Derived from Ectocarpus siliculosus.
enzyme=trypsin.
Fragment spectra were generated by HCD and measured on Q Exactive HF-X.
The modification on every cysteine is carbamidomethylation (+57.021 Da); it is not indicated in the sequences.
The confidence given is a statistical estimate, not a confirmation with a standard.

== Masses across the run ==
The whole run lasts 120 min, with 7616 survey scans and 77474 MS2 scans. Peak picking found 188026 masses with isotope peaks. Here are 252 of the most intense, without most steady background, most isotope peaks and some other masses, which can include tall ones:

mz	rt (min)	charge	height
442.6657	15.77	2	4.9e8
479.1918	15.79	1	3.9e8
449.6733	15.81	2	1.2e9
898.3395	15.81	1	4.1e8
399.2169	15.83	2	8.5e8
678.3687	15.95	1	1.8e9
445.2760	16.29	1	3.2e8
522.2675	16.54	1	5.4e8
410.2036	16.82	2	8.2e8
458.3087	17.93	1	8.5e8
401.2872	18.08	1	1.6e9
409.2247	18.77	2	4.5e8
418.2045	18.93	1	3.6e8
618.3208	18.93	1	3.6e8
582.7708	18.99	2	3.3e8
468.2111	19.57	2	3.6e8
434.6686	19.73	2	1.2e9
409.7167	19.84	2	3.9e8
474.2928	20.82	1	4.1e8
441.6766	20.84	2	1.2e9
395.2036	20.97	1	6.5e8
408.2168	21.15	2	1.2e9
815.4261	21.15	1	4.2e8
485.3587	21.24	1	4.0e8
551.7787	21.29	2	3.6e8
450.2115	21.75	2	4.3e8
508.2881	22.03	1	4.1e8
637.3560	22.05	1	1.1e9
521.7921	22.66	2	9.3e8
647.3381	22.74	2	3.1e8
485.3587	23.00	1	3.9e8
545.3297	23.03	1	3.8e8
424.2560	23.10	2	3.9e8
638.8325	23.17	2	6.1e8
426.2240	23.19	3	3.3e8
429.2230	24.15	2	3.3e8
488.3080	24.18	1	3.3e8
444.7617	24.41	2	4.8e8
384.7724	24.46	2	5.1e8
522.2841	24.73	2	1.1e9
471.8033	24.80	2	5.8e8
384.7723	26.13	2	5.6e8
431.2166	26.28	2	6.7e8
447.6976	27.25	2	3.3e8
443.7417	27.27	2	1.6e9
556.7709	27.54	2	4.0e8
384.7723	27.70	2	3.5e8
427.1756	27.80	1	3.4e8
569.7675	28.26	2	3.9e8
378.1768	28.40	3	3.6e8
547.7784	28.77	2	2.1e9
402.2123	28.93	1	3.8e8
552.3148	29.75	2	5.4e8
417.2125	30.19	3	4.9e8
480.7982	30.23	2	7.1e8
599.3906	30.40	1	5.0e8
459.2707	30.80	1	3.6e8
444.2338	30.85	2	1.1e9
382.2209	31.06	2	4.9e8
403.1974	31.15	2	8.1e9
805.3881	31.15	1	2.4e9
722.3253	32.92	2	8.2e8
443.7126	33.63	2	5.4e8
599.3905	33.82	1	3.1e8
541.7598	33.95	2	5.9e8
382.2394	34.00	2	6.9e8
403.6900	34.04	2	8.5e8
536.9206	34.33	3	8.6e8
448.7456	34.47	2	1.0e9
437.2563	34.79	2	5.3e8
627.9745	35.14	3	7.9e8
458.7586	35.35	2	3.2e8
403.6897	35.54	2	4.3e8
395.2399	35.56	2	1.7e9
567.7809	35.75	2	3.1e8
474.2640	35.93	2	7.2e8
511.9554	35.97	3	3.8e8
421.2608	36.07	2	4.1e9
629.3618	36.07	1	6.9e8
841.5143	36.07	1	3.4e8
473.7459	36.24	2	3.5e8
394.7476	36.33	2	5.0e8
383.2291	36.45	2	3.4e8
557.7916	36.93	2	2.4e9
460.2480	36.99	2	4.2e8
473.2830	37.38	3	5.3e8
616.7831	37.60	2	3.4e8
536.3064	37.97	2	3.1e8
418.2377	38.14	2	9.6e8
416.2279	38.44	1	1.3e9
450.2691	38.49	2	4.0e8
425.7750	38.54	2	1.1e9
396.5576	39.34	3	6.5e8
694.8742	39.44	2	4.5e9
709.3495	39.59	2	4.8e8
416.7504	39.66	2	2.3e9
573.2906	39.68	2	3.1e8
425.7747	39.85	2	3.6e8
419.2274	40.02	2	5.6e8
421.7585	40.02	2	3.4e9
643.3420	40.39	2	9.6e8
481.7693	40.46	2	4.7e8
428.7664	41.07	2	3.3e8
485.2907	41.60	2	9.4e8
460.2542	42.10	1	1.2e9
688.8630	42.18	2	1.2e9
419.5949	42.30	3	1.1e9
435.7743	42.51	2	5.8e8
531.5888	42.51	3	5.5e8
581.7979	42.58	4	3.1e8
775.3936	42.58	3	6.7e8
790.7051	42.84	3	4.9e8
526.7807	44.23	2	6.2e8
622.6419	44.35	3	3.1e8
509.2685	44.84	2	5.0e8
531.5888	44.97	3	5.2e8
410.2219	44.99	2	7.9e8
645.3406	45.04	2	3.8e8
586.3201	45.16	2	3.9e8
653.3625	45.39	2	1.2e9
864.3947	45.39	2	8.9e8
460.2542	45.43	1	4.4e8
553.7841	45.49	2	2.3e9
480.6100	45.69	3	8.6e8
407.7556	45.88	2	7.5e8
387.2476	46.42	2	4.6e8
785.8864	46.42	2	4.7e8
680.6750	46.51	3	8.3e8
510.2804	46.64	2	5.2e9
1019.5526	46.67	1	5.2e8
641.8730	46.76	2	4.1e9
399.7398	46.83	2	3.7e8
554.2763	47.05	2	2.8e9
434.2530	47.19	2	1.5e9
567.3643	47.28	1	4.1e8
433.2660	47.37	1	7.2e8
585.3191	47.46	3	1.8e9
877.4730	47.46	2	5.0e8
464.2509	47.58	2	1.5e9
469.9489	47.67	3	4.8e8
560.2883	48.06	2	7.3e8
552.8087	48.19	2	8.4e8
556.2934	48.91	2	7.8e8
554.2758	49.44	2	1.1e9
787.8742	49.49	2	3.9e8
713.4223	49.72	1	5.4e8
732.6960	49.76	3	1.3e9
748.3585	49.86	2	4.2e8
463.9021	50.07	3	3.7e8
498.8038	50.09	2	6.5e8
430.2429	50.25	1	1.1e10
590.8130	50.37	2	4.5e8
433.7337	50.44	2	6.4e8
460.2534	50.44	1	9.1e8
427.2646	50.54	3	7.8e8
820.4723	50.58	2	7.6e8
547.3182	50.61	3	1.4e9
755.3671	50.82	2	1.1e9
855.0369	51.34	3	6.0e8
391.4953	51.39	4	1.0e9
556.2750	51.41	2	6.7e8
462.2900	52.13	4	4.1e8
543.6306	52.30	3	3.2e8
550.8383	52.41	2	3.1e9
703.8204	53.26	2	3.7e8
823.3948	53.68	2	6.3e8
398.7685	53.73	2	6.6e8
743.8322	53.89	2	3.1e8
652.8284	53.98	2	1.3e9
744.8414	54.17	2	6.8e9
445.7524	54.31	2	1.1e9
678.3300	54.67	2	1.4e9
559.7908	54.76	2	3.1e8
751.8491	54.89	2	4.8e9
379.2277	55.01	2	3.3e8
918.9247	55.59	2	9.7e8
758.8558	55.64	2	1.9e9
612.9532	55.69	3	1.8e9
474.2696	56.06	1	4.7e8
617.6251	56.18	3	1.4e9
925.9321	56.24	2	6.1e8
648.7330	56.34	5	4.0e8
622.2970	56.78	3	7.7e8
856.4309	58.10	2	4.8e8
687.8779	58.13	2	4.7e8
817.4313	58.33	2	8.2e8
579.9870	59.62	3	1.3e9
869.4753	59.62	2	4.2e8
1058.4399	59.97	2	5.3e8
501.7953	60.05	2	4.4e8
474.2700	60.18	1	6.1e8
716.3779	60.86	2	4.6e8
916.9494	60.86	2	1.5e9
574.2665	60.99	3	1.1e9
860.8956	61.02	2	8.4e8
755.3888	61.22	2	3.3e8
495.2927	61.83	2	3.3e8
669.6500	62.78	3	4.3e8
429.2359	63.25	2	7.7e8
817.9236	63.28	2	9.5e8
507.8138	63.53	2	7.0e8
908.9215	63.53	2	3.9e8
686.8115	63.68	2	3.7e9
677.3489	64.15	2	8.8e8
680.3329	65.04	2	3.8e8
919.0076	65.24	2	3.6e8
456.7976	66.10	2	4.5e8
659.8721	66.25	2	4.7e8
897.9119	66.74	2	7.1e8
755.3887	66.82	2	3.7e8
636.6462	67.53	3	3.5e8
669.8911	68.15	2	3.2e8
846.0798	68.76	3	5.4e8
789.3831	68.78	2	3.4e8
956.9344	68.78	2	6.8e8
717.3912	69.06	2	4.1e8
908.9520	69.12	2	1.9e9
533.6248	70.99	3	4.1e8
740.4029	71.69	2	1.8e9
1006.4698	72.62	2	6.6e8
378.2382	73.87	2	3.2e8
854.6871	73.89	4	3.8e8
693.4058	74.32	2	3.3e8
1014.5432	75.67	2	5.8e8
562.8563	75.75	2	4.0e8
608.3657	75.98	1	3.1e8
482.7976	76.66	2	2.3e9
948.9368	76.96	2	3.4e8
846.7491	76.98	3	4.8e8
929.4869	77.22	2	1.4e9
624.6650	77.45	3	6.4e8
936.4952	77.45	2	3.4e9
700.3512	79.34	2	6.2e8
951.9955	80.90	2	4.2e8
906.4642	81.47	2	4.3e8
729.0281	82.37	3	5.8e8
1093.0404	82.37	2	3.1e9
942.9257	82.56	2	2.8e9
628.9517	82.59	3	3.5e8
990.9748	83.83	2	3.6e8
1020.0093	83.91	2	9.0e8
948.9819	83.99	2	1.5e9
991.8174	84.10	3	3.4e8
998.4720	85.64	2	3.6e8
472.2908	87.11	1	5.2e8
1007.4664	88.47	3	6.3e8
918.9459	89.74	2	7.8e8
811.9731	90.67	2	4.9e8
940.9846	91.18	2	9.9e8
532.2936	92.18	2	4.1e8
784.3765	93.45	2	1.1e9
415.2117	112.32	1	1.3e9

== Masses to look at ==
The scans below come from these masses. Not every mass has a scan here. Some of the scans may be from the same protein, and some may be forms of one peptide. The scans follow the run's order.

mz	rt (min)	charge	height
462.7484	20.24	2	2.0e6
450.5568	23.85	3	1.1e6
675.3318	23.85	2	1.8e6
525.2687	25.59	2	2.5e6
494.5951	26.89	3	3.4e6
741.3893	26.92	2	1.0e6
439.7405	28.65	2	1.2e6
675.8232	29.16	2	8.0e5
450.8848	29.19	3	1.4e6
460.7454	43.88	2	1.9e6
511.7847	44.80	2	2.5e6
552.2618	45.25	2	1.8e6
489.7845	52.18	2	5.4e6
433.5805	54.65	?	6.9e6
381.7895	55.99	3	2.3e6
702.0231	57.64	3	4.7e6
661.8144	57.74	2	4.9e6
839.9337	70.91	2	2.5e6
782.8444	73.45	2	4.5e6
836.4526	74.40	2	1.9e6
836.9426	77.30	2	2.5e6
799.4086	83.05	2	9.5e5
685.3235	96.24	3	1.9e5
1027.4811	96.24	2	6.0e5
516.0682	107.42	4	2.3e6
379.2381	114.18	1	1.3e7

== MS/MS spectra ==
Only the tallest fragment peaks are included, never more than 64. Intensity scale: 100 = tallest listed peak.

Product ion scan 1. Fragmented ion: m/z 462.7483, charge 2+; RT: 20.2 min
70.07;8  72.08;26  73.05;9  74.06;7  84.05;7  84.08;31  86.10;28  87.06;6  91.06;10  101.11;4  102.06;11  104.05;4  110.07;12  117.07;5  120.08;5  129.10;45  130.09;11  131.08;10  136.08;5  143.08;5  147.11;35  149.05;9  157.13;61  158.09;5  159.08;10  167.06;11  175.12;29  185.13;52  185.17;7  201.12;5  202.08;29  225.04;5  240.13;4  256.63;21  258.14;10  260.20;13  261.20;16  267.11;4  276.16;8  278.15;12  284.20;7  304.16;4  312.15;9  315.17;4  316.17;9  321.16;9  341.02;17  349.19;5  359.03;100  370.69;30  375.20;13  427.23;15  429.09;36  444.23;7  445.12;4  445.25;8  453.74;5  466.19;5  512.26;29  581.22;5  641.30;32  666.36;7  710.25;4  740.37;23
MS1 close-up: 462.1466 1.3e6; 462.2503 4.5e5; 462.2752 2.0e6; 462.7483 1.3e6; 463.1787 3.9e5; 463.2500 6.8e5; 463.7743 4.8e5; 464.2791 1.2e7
Top candidate: ALVEHAER - high
Matched peaks:
mz,ion
72.08,imm. V
84.05,imm. E-18
86.10,imm. L/I
102.06,imm. E
110.07,imm. H
157.13,a2
158.09,y1-17
175.12,y1
185.13,b2
256.63,y4(2+)
284.20,b3
304.16,y2
312.15,y5-18(2+)
321.16,y5(2+)
370.69,y6(2+)
375.20,y3
427.23,y7(2+)
453.74,precursor-18(2+)
512.26,y4
641.30,y5
740.37,y6

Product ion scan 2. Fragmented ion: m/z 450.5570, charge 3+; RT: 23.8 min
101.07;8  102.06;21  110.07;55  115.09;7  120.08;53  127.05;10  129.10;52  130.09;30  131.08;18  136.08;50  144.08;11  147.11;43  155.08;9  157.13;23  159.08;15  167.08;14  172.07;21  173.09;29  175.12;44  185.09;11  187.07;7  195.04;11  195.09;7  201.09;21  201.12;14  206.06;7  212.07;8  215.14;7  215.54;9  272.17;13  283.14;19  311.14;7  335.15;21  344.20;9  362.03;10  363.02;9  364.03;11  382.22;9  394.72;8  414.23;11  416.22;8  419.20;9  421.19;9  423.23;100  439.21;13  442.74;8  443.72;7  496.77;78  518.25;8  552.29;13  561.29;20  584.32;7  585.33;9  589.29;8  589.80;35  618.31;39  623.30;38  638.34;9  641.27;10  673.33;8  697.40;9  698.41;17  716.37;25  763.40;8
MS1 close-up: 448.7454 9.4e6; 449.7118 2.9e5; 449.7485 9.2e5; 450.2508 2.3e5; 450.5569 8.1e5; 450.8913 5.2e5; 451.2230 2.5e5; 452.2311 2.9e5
Top candidate: NGGEFGTTTGRPR - high
Matched peaks:
mz,ion
102.06,imm. E
120.08,imm. F
144.08,a2
172.07,b2
175.12,y1
212.07,b3-17
272.17,y2
344.20,y6(2+)
394.72,y7(2+)
414.23,y8-18(2+)
416.22,TTGR internal
423.23,y8(2+)
496.77,y9(2+)
552.29,y10-18(2+)
561.29,y10(2+)
589.80,y11(2+)
618.31,y12(2+)

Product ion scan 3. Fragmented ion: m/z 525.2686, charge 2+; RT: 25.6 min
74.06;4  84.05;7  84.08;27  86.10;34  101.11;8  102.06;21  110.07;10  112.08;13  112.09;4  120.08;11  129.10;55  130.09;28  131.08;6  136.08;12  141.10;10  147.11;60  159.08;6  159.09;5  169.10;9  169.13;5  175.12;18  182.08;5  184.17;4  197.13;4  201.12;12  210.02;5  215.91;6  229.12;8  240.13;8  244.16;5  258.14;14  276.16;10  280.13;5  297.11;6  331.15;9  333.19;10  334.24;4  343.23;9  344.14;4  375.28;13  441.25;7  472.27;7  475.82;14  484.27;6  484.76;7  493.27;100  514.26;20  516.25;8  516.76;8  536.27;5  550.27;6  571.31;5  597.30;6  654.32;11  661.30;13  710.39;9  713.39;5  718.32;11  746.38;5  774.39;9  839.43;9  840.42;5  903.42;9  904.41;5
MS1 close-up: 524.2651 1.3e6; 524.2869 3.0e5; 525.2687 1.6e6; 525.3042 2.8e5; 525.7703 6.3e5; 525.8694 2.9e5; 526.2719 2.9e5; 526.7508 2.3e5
Top candidate: RIEDM[Oxidation]LEK - high
Matched peaks:
mz,ion
84.05,imm. E-18
84.08,imm. K-17
86.10,imm. L/I
101.11,imm. K
102.06,imm. E
112.09,imm. R-17
129.10,y1-18
130.09,y1-17
147.11,y1
258.14,y2-18
276.16,y2
331.15,b5(2+)
472.27,y4-64
493.27,precursor-64(2+)
514.26,b4
516.76,precursor-17(2+)
536.27,y4
597.30,b5-64
661.30,b5
710.39,b6-64
774.39,b6
839.43,b7-64
903.42,b7

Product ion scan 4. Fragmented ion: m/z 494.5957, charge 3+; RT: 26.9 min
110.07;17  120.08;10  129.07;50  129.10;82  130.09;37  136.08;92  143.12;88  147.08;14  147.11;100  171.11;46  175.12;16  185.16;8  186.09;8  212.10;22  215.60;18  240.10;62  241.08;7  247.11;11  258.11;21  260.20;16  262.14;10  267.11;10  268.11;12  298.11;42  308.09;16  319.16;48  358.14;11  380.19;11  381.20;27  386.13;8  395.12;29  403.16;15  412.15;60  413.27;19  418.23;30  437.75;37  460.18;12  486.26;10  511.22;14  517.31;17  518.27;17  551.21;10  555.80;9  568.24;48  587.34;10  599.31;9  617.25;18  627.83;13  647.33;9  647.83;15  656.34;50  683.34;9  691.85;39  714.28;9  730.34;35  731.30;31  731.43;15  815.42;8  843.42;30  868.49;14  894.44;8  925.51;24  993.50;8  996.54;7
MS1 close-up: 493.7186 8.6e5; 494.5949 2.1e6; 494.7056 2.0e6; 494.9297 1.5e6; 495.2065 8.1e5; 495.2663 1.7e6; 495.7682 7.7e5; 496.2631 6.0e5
Top candidate: VAGGSNAGHTIVVGDK - high
Matched peaks:
mz,ion
110.07,imm. H
129.10,y1-18
130.09,y1-17
143.12,a2
147.11,y1
171.11,b2
186.09,AGG internal
262.14,y2
319.16,y3
418.23,y4
517.31,y5
555.80,y11(2+)
599.31,y12(2+)
627.83,y13(2+)
647.33,y14-18(2+)
647.83,y14-17(2+)
656.34,y14(2+)
683.34,y15-17(2+)
691.85,y15(2+)
731.43,y7
868.49,y8
925.51,y9
996.54,y10

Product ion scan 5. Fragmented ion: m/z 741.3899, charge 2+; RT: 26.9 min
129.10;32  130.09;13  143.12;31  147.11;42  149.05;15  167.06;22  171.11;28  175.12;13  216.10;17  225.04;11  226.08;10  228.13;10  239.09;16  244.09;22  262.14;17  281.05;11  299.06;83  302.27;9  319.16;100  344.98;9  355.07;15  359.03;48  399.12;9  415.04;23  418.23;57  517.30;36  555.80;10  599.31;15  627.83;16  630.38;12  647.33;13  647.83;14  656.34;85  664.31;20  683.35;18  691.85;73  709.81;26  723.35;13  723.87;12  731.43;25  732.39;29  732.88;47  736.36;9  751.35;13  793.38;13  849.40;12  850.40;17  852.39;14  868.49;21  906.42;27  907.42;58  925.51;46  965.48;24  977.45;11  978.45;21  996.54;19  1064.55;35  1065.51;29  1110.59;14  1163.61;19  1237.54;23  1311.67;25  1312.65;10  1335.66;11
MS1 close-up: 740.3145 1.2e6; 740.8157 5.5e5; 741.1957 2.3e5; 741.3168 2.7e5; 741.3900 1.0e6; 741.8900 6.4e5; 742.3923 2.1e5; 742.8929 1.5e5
The same neutral mass as scan 4, at another charge and at about the same time. Recurring here: that scan's y8, y9, y10, y11(2+), y12(2+), y13(2+), y14(2+) and y15(2+).
Top candidate: VAGGSNAGHTIVVGDK - high
Matched peaks:
mz,ion
129.10,y1-18
130.09,y1-17
143.12,a2
147.11,y1
171.11,b2
228.13,b3
262.14,y2
319.16,y3
418.23,y4
517.30,y5
555.80,y11(2+)
599.31,y12(2+)
627.83,y13(2+)
630.38,y6
647.33,y14-18(2+)
647.83,y14-17(2+)
656.34,y14(2+)
683.35,y15-17(2+)
691.85,y15(2+)
723.35,a9
731.43,y7
732.39,precursor-18(2+)
732.88,precursor-17(2+)
751.35,b9
852.39,b10
868.49,y8
925.51,y9
965.48,b11
996.54,y10
1064.55,b12
1110.59,y11
1163.61,b13
1311.67,y14
1335.66,b15
Apparently also in the isolation window: NEGDSAGGGAGGGFGGGR/2 at m/z 740.32, with y1 175.12, b2 244.09, y8 664.31, y11 849.40, y12 906.42, y13 977.45

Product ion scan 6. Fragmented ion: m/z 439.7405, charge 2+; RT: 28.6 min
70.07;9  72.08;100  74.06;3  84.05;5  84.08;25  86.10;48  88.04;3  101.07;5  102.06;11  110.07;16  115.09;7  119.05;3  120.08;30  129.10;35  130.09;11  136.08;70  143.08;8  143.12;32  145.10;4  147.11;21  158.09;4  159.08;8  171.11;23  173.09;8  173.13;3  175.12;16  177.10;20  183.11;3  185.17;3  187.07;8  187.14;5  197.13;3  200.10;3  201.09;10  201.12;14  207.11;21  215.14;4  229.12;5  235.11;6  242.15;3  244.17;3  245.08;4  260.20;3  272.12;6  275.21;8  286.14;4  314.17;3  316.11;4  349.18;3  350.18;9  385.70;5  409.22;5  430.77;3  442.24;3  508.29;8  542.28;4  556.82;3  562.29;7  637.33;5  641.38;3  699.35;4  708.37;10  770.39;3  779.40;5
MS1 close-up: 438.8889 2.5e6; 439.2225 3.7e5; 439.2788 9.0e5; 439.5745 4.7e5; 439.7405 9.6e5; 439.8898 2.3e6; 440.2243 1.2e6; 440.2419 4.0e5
Top candidate: VAAEVYAR - high
Matched peaks:
mz,ion
72.08,imm. V
84.05,imm. E-18
102.06,imm. E
136.08,imm. Y
143.12,a2
158.09,y1-17
171.11,b2
175.12,y1
242.15,b3
272.12,AAE internal
409.22,y3
508.29,y4
637.33,y5
708.37,y6
779.40,y7
Apparently also in the isolation window: YAAEIAHNVSSR/3 at m/z 439.89, with b2 235.11, y3 349.18, y5 562.29, y6 699.35, y7 770.39

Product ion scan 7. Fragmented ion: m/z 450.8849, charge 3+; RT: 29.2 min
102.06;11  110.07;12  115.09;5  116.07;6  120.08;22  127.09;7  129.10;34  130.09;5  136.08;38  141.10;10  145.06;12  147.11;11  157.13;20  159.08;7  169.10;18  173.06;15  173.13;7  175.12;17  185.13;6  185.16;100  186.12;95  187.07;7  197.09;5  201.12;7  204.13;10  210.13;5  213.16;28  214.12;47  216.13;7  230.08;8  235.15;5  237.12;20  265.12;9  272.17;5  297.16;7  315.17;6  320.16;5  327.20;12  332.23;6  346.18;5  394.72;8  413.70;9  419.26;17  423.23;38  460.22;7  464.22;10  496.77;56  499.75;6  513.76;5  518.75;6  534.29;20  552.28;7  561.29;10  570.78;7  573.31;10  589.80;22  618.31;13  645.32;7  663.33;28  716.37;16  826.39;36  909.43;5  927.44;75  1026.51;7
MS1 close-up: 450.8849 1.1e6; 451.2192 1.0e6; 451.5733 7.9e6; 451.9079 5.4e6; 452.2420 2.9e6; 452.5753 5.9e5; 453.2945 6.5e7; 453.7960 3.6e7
Compared with scan 2, this peptide measures about 0.98 Da heavier. Recurring here: that scan's y1, y2, y7(2+), y8(2+), y9(2+), y10(2+), y11(2+) and y12(2+). Moved by the same mass: that scan's b2 to 173.06.
Top candidate: N[Deamidated]GGEFGTTTGRPR - high
Matched peaks:
mz,ion
102.06,imm. E
120.08,imm. F
145.06,a2
173.06,b2
175.12,y1
230.08,b3
272.17,y2
394.72,y7(2+)
423.23,y8(2+)
496.77,y9(2+)
552.28,y10-18(2+)
561.29,y10(2+)
589.80,y11(2+)
618.31,y12(2+)

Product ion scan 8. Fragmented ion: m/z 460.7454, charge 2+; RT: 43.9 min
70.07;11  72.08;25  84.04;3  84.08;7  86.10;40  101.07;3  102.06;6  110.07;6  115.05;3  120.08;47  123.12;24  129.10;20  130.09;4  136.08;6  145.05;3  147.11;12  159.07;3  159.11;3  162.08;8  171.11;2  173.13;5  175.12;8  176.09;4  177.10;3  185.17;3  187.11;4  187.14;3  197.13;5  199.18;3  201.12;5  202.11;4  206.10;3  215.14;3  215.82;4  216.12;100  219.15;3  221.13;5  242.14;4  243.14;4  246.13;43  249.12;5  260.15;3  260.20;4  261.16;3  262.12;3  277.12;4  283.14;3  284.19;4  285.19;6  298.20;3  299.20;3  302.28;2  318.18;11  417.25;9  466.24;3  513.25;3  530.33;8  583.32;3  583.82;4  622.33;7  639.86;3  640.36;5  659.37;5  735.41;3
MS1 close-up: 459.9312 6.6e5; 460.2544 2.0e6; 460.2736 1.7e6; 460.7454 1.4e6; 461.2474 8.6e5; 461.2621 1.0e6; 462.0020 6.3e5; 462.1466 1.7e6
Top candidate: GGFELVGNK - high
Matched peaks:
mz,ion
72.08,imm. V
84.04,imm. E-18
84.08,imm. K-17
86.10,imm. L/I
102.06,imm. E
115.05,b2
120.08,imm. F
129.10,y1-18
130.09,y1-17
147.11,y1
261.16,y2
262.12,b3
318.18,y3
417.25,y4
530.33,y5
659.37,y6

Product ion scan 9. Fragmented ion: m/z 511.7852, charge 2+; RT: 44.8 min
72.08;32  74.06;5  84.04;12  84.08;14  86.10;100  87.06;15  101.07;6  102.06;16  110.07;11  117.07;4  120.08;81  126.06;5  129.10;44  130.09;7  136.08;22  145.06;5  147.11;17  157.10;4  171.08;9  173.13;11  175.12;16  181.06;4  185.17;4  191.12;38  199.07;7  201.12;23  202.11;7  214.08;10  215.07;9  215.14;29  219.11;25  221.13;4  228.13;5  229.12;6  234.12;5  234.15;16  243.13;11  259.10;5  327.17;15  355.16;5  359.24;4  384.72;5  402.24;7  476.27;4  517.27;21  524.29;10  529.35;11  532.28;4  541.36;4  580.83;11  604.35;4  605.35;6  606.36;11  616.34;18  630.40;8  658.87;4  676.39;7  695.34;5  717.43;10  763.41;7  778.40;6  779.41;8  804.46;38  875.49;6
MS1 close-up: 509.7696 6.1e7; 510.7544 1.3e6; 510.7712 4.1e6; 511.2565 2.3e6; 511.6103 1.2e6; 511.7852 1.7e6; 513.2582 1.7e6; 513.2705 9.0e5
Top candidate: FASSTGLAIR - high
Matched peaks:
mz,ion
74.06,imm. T
86.10,imm. L/I
120.08,imm. F
175.12,y1
191.12,a2
219.11,b2
359.24,y3
529.35,y5
630.40,y6
717.43,y7
804.46,y8
875.49,y9
Apparently also in the isolation window: GSNFVDNLR/2 at m/z 511.26, with b2 145.06, b3 259.10, y3 402.24, y4 517.27, y5 616.34, y6 763.41

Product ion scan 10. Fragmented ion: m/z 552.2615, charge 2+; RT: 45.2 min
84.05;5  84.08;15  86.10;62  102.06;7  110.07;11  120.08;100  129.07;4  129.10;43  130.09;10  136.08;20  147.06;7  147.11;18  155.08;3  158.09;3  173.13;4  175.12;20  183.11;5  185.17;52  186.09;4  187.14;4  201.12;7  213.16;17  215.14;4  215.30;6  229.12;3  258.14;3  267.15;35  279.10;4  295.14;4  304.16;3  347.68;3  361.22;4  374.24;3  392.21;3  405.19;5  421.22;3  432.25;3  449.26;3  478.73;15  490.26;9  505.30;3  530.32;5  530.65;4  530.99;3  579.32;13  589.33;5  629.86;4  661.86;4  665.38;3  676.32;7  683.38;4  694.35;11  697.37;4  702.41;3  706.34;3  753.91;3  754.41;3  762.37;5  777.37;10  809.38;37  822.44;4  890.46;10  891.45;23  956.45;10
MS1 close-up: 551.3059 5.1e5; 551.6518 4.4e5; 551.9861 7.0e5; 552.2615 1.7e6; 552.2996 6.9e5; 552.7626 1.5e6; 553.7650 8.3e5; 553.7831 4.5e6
Top candidate: FFDDFKER - high
Matched peaks:
mz,ion
84.05,imm. E-18
84.08,imm. K-17
102.06,imm. E
120.08,imm. F
158.09,y1-17
175.12,y1
267.15,a2
295.14,b2
304.16,y2
347.68,y5(2+)
405.19,y6(2+)
432.25,y3
478.73,y7(2+)
579.32,y4
694.35,y5
809.38,y6
956.45,y7

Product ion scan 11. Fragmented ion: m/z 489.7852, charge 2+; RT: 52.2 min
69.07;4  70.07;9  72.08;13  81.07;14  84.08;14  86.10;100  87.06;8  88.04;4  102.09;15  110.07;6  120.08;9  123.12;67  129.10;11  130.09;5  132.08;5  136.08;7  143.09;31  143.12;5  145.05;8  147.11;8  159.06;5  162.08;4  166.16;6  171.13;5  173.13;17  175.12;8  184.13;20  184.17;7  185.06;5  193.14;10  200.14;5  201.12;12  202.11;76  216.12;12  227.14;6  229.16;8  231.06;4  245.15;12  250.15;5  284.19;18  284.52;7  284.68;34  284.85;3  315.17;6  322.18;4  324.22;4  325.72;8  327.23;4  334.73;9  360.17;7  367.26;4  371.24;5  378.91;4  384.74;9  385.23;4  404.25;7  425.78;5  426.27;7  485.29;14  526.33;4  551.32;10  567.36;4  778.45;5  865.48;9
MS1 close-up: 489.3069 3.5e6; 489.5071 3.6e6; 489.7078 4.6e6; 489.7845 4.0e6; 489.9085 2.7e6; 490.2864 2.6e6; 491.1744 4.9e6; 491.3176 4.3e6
Top candidate: ISNIFGTVK - high
Matched peaks:
mz,ion
72.08,imm. V
84.08,imm. K-17
86.10,imm. L/I
87.06,imm. N
120.08,imm. F
129.10,y1-18
130.09,y1-17
147.11,y1
173.13,a2
201.12,b2
229.16,y2-17
315.17,b3
404.25,y4
551.32,y5
778.45,y7
865.48,y8

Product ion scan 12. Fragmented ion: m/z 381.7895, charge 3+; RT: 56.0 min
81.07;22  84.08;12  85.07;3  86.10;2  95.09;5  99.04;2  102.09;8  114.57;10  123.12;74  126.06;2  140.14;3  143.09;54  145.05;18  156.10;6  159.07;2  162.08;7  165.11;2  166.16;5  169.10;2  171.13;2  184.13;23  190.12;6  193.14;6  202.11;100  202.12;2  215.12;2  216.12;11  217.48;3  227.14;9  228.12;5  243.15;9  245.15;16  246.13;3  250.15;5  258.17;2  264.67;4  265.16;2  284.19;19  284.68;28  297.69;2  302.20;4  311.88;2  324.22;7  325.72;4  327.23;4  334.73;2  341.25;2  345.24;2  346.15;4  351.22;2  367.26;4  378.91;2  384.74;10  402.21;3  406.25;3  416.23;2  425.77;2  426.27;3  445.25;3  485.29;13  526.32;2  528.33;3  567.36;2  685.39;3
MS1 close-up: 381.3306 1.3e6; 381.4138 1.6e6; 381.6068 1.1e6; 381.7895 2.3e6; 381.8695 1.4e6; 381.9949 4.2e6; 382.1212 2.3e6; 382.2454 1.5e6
Top candidate: unidentified

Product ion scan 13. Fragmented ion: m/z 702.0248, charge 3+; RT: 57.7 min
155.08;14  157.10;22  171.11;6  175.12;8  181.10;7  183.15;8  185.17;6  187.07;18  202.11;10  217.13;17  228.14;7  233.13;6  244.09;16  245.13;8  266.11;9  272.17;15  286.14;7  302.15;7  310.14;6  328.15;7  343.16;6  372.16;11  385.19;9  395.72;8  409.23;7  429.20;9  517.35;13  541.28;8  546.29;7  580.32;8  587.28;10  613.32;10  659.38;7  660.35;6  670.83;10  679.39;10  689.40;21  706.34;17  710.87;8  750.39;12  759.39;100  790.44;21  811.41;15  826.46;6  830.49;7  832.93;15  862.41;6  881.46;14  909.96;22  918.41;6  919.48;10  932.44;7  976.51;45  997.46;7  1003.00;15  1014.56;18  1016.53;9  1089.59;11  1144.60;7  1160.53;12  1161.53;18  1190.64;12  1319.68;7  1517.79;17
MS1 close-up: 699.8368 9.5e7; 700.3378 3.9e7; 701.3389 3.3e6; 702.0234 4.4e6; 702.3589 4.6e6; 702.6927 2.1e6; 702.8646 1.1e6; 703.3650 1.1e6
Top candidate: VGEGPFPTETLGETGDTLRK - high
Matched peaks:
mz,ion
155.08,GP internal
157.10,b2
171.11,LG internal
187.07,GE internal
217.13,PF-28 internal
245.13,PF internal
286.14,b3
302.15,GPF internal
310.14,PTE-18 internal
328.15,PTE internal
343.16,b4
395.72,y7(2+)
429.20,PTET internal
517.35,y4
587.28,b6
660.35,y12(2+)
689.40,y6
710.87,y13(2+)
750.39,y14-18(2+)
759.39,y14(2+)
790.44,y7
832.93,y15(2+)
881.46,y16(2+)
909.96,y17(2+)
919.48,y8
976.51,y9
997.46,b10-18
1003.00,y19(2+)
1089.59,y10
1190.64,y11
1319.68,y12
1517.79,y14

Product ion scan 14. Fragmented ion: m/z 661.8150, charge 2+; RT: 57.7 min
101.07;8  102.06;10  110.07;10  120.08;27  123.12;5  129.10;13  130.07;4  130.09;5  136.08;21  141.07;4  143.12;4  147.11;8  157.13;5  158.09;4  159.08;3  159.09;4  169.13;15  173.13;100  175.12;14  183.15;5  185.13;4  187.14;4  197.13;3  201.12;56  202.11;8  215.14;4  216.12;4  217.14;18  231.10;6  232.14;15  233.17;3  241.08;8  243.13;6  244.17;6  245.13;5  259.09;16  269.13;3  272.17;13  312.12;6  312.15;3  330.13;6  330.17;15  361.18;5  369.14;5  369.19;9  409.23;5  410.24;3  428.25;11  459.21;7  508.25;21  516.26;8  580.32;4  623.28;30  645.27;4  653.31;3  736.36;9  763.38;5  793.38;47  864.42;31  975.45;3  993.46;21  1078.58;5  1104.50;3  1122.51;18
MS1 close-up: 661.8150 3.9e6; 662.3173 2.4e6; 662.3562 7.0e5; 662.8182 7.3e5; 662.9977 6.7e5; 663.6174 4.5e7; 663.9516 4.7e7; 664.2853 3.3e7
Top candidate: SLEEAGIDFEGR - high
Matched peaks:
mz,ion
102.06,imm. E
120.08,imm. F
158.09,y1-17
173.13,a2
175.12,y1
201.12,b2
215.14,LE-28 internal
231.10,EE-28 internal
232.14,y2
241.08,EE-18 internal
243.13,LE internal
259.09,EE internal
312.12,EEA-18 internal
312.15,b3-18
330.13,EEA internal
330.17,b3
361.18,y3
459.21,b4
508.25,y4
623.28,y5
736.36,y6
793.38,y7
864.42,y8
975.45,y9-18
993.46,y9
1104.50,y10-18
1122.51,y10

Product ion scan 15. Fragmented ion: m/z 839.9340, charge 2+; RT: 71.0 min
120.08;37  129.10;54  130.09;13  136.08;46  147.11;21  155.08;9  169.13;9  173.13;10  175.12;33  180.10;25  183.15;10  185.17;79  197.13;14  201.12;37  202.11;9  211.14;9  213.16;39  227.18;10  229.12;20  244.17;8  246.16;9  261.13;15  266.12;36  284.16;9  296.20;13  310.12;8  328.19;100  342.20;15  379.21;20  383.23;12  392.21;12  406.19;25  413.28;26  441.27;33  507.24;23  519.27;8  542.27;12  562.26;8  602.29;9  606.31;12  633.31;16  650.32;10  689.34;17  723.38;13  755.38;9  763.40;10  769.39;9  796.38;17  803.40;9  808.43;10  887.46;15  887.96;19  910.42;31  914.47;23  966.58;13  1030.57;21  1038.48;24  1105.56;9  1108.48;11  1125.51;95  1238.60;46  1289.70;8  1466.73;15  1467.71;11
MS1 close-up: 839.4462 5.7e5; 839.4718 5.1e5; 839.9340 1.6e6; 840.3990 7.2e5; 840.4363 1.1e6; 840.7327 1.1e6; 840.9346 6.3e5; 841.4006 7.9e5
Top candidate: LVDILSQNYNICAR - high
Matched peaks:
mz,ion
136.08,imm. Y
173.13,LS-28 internal
175.12,y1
185.17,a2
201.12,LS internal
213.16,b2
227.18,IL internal
229.12,DI internal
246.16,y2
328.19,b3
342.20,DIL internal
406.19,y3
413.28,a4
441.27,b4
519.27,y4
633.31,y5
796.38,y6
910.42,y7
1038.48,y8
1108.48,y9-17
1125.51,y9
1238.60,y10

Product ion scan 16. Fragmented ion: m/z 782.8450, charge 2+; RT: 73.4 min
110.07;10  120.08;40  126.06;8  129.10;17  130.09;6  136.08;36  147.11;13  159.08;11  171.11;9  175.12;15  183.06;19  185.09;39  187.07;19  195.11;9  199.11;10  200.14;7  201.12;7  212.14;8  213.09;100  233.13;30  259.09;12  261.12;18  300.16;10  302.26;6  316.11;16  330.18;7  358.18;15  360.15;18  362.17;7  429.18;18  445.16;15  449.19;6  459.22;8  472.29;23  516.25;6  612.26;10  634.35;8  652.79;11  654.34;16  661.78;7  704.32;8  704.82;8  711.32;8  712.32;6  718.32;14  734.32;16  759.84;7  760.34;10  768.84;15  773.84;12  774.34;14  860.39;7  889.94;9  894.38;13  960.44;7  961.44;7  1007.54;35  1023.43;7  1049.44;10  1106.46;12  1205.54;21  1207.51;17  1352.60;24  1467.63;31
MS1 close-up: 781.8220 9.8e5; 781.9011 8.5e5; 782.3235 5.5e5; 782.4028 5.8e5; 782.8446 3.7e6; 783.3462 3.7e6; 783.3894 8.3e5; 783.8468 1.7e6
Top candidate: unassigned

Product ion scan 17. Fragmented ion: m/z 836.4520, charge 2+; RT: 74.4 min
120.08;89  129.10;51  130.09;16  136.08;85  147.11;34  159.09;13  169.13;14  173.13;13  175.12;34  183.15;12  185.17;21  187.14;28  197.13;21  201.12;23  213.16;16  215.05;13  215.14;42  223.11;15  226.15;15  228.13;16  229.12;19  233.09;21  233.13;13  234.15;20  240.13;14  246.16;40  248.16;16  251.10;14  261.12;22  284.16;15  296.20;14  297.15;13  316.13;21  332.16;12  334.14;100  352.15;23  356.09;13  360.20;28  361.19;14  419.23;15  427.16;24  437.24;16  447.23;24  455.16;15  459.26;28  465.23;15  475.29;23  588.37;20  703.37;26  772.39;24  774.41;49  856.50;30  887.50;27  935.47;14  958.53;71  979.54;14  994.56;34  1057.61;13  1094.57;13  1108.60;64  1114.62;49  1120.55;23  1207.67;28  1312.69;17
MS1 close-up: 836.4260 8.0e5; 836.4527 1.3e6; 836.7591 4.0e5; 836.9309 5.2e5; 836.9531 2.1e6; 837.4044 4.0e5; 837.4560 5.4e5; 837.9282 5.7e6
Top candidate: YSTLVNGYSVLNLTK - high
Matched peaks:
mz,ion
129.10,y1-18
130.09,y1-17
136.08,imm. Y
147.11,y1
223.11,a2
233.09,b2-18
248.16,y2
251.10,b2
334.14,b3-18
352.15,b3
437.24,a4
447.23,b4-18
465.23,b4
475.29,y4
994.56,y9
1108.60,y10
1207.67,y11

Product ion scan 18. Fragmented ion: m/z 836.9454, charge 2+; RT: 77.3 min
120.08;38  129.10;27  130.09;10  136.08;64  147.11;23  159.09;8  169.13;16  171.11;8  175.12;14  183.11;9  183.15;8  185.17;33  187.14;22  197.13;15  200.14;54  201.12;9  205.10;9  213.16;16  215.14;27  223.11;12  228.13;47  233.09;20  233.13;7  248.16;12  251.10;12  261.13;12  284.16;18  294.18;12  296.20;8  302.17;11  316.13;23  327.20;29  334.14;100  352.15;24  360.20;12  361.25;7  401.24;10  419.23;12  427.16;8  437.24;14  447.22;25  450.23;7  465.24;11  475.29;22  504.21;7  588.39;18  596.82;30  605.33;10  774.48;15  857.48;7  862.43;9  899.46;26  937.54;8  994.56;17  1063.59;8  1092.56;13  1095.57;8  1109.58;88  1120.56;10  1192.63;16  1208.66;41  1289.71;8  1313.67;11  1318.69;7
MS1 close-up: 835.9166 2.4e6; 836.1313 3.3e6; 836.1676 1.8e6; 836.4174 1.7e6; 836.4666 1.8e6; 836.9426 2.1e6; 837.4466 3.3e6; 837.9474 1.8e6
Compared with scan 17, the neutral mass is about 0.99 Da heavier. Recurring here: that scan's b2, b3, b4, y1, y2, y4 and y9. Moved by the same mass: scan 17's y10 to 1109.58, y11 to 1208.66.
Top candidate: YSTLVN[Deamidated]GYSVLNLTK - high
Matched peaks:
mz,ion
129.10,y1-18
130.09,y1-17
136.08,imm. Y
147.11,y1
185.17,LV-28 internal
187.14,TL-28 internal
197.13,TL-18 internal
200.14,LN-28 internal
213.16,LV internal
215.14,TL internal
223.11,a2
228.13,LN internal
233.09,b2-18
248.16,y2
251.10,b2
284.16,STL-18 internal
302.17,STL internal
327.20,VLN internal
334.14,b3-18
352.15,b3
361.25,y3
401.24,STLV internal
437.24,a4
447.22,b4-18
465.24,b4
475.29,y4
774.48,y7
937.54,y8
994.56,y9
1092.56,y10-17
1109.58,y10
1208.66,y11

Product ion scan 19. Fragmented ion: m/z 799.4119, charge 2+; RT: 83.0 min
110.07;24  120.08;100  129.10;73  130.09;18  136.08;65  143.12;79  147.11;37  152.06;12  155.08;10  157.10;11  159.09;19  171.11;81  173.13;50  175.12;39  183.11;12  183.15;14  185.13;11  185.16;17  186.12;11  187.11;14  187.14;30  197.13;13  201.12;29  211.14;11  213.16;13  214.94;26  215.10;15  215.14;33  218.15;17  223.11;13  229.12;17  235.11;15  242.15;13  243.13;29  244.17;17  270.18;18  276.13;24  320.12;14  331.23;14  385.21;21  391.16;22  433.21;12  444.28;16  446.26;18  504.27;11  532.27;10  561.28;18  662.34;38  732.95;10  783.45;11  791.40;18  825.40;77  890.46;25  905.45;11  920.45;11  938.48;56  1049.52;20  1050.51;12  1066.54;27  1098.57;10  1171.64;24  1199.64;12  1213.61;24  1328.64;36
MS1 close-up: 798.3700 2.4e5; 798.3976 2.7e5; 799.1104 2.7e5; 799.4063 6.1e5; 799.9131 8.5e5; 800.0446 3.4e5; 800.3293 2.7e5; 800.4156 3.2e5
Top candidate: GLVDFQIYTDDLAK - high
Matched peaks:
mz,ion
120.08,imm. F
129.10,y1-18
130.09,y1-17
136.08,imm. Y
143.12,a2
147.11,y1
171.11,b2
185.13,LA internal
185.16,LV-28 internal
187.11,VD-28 internal
201.12,y2-17
213.16,LV internal
215.10,VD internal
218.15,y2
229.12,DL internal
242.15,QI internal
270.18,b3
276.13,FQ internal
331.23,y3
385.21,b4
446.26,y4
532.27,b5
662.34,y6
825.40,y7
938.48,y8
1049.52,y9-17
1066.54,y9
1213.61,y10
1328.64,y11

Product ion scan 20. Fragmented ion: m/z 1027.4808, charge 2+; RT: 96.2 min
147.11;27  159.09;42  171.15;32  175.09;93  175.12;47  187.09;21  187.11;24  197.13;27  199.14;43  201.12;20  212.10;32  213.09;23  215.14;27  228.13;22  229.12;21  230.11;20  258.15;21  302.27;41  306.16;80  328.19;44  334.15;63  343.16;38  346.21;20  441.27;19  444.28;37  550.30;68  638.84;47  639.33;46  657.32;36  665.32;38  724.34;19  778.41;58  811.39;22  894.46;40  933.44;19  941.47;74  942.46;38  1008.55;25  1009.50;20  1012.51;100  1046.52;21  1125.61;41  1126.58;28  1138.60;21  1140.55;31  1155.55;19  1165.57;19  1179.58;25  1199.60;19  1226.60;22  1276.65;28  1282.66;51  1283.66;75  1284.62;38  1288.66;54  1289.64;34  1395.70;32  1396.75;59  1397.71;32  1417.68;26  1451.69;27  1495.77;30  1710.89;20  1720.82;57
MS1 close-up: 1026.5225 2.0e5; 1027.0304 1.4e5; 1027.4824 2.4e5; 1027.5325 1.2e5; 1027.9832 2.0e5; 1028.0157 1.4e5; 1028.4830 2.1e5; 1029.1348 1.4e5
Top candidate: FWSDTEYLAYLDGFAQK - high
Matched peaks:
mz,ion
147.11,y1
159.09,imm. W
258.15,y2-17
306.16,a2
334.15,b2
346.21,y3
550.30,y5
665.32,y6
778.41,y7
941.47,y8
1012.51,y9
1125.61,y10
1288.66,y11
1720.82,y15

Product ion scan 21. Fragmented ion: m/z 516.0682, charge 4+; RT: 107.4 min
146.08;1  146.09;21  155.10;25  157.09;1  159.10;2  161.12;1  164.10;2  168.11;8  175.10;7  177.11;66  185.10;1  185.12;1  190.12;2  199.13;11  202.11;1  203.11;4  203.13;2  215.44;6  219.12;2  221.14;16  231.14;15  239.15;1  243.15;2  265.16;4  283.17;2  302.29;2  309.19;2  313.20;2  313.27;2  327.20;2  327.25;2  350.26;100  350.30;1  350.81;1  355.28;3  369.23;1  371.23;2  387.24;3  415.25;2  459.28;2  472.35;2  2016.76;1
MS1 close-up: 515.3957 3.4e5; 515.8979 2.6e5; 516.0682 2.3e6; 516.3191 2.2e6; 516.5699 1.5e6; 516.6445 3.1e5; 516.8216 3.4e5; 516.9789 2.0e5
Top candidate: no reliable match

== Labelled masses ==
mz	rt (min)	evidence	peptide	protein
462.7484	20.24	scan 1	ALVEHAER	Adenylosuccinate synthetase (D7FWL0)
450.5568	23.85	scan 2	NGGEFGTTTGRPR	Adenylosuccinate synthetase (D7FWL0)
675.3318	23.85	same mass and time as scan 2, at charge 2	NGGEFGTTTGRPR	Adenylosuccinate synthetase (D7FWL0)
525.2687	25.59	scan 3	RIEDM[Oxidation]LEK	Adenylosuccinate synthetase (D7FWL0)
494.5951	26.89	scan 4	VAGGSNAGHTIVVGDK	Adenylosuccinate synthetase (D7FWL0)
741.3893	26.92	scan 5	VAGGSNAGHTIVVGDK	Adenylosuccinate synthetase (D7FWL0)
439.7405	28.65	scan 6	VAAEVYAR	Flavin-binding monooxygenase-like subfamily (D7FNG3)
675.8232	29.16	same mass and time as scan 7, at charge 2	N[Deamidated]GGEFGTTTGRPR	Adenylosuccinate synthetase (D7FWL0)
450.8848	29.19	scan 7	N[Deamidated]GGEFGTTTGRPR	Adenylosuccinate synthetase (D7FWL0)
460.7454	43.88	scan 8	GGFELVGNK	Flavin-binding monooxygenase-like subfamily (D7FNG3)
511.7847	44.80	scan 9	FASSTGLAIR	Flavin-binding monooxygenase-like subfamily (D7FNG3)
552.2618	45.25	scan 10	FFDDFKER	Adenylosuccinate synthetase (D7FWL0)
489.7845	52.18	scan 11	ISNIFGTVK	Adenylosuccinate synthetase (D7FWL0)
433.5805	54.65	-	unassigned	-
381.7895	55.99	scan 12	unassigned	-
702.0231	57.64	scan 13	VGEGPFPTETLGETGDTLRK	Adenylosuccinate synthetase (D7FWL0)
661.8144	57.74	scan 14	SLEEAGIDFEGR	Adenylosuccinate synthetase (D7FWL0)
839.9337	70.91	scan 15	LVDILSQNYNICAR	Adenylosuccinate synthetase (D7FWL0)
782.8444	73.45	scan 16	unassigned	-
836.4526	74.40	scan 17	YSTLVNGYSVLNLTK	Adenylosuccinate synthetase (D7FWL0)
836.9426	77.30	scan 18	YSTLVN[Deamidated]GYSVLNLTK	Adenylosuccinate synthetase (D7FWL0)
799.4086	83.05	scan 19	GLVDFQIYTDDLAK	Flavin-binding monooxygenase-like subfamily (D7FNG3)
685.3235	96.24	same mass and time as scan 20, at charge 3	FWSDTEYLAYLDGFAQK	Flavin-binding monooxygenase-like subfamily (D7FNG3)
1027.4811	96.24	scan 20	FWSDTEYLAYLDGFAQK	Flavin-binding monooxygenase-like subfamily (D7FNG3)
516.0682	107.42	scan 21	unassigned	-
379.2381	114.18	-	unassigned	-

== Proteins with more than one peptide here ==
- Scans 1, 2, 3, 4, 5, 7, 10, 11, 13, 14, 15, 17 and 18: 10 peptides of Adenylosuccinate synthetase (Esi_0308_0007, D7FWL0). These scans cover residues 38-45, 77-106, 143-154, 211-218, 221-228, 314-322, 328-360 and 372-386 of its 487 residues.
- Scans 6, 8, 9, 19 and 20: 5 peptides of Flavin-binding monooxygenase-like subfamily (Esi_0018_0025, D7FNG3). These scans cover residues 85-101, 224-233, 332-340, 461-474 and 517-524 of its 559 residues.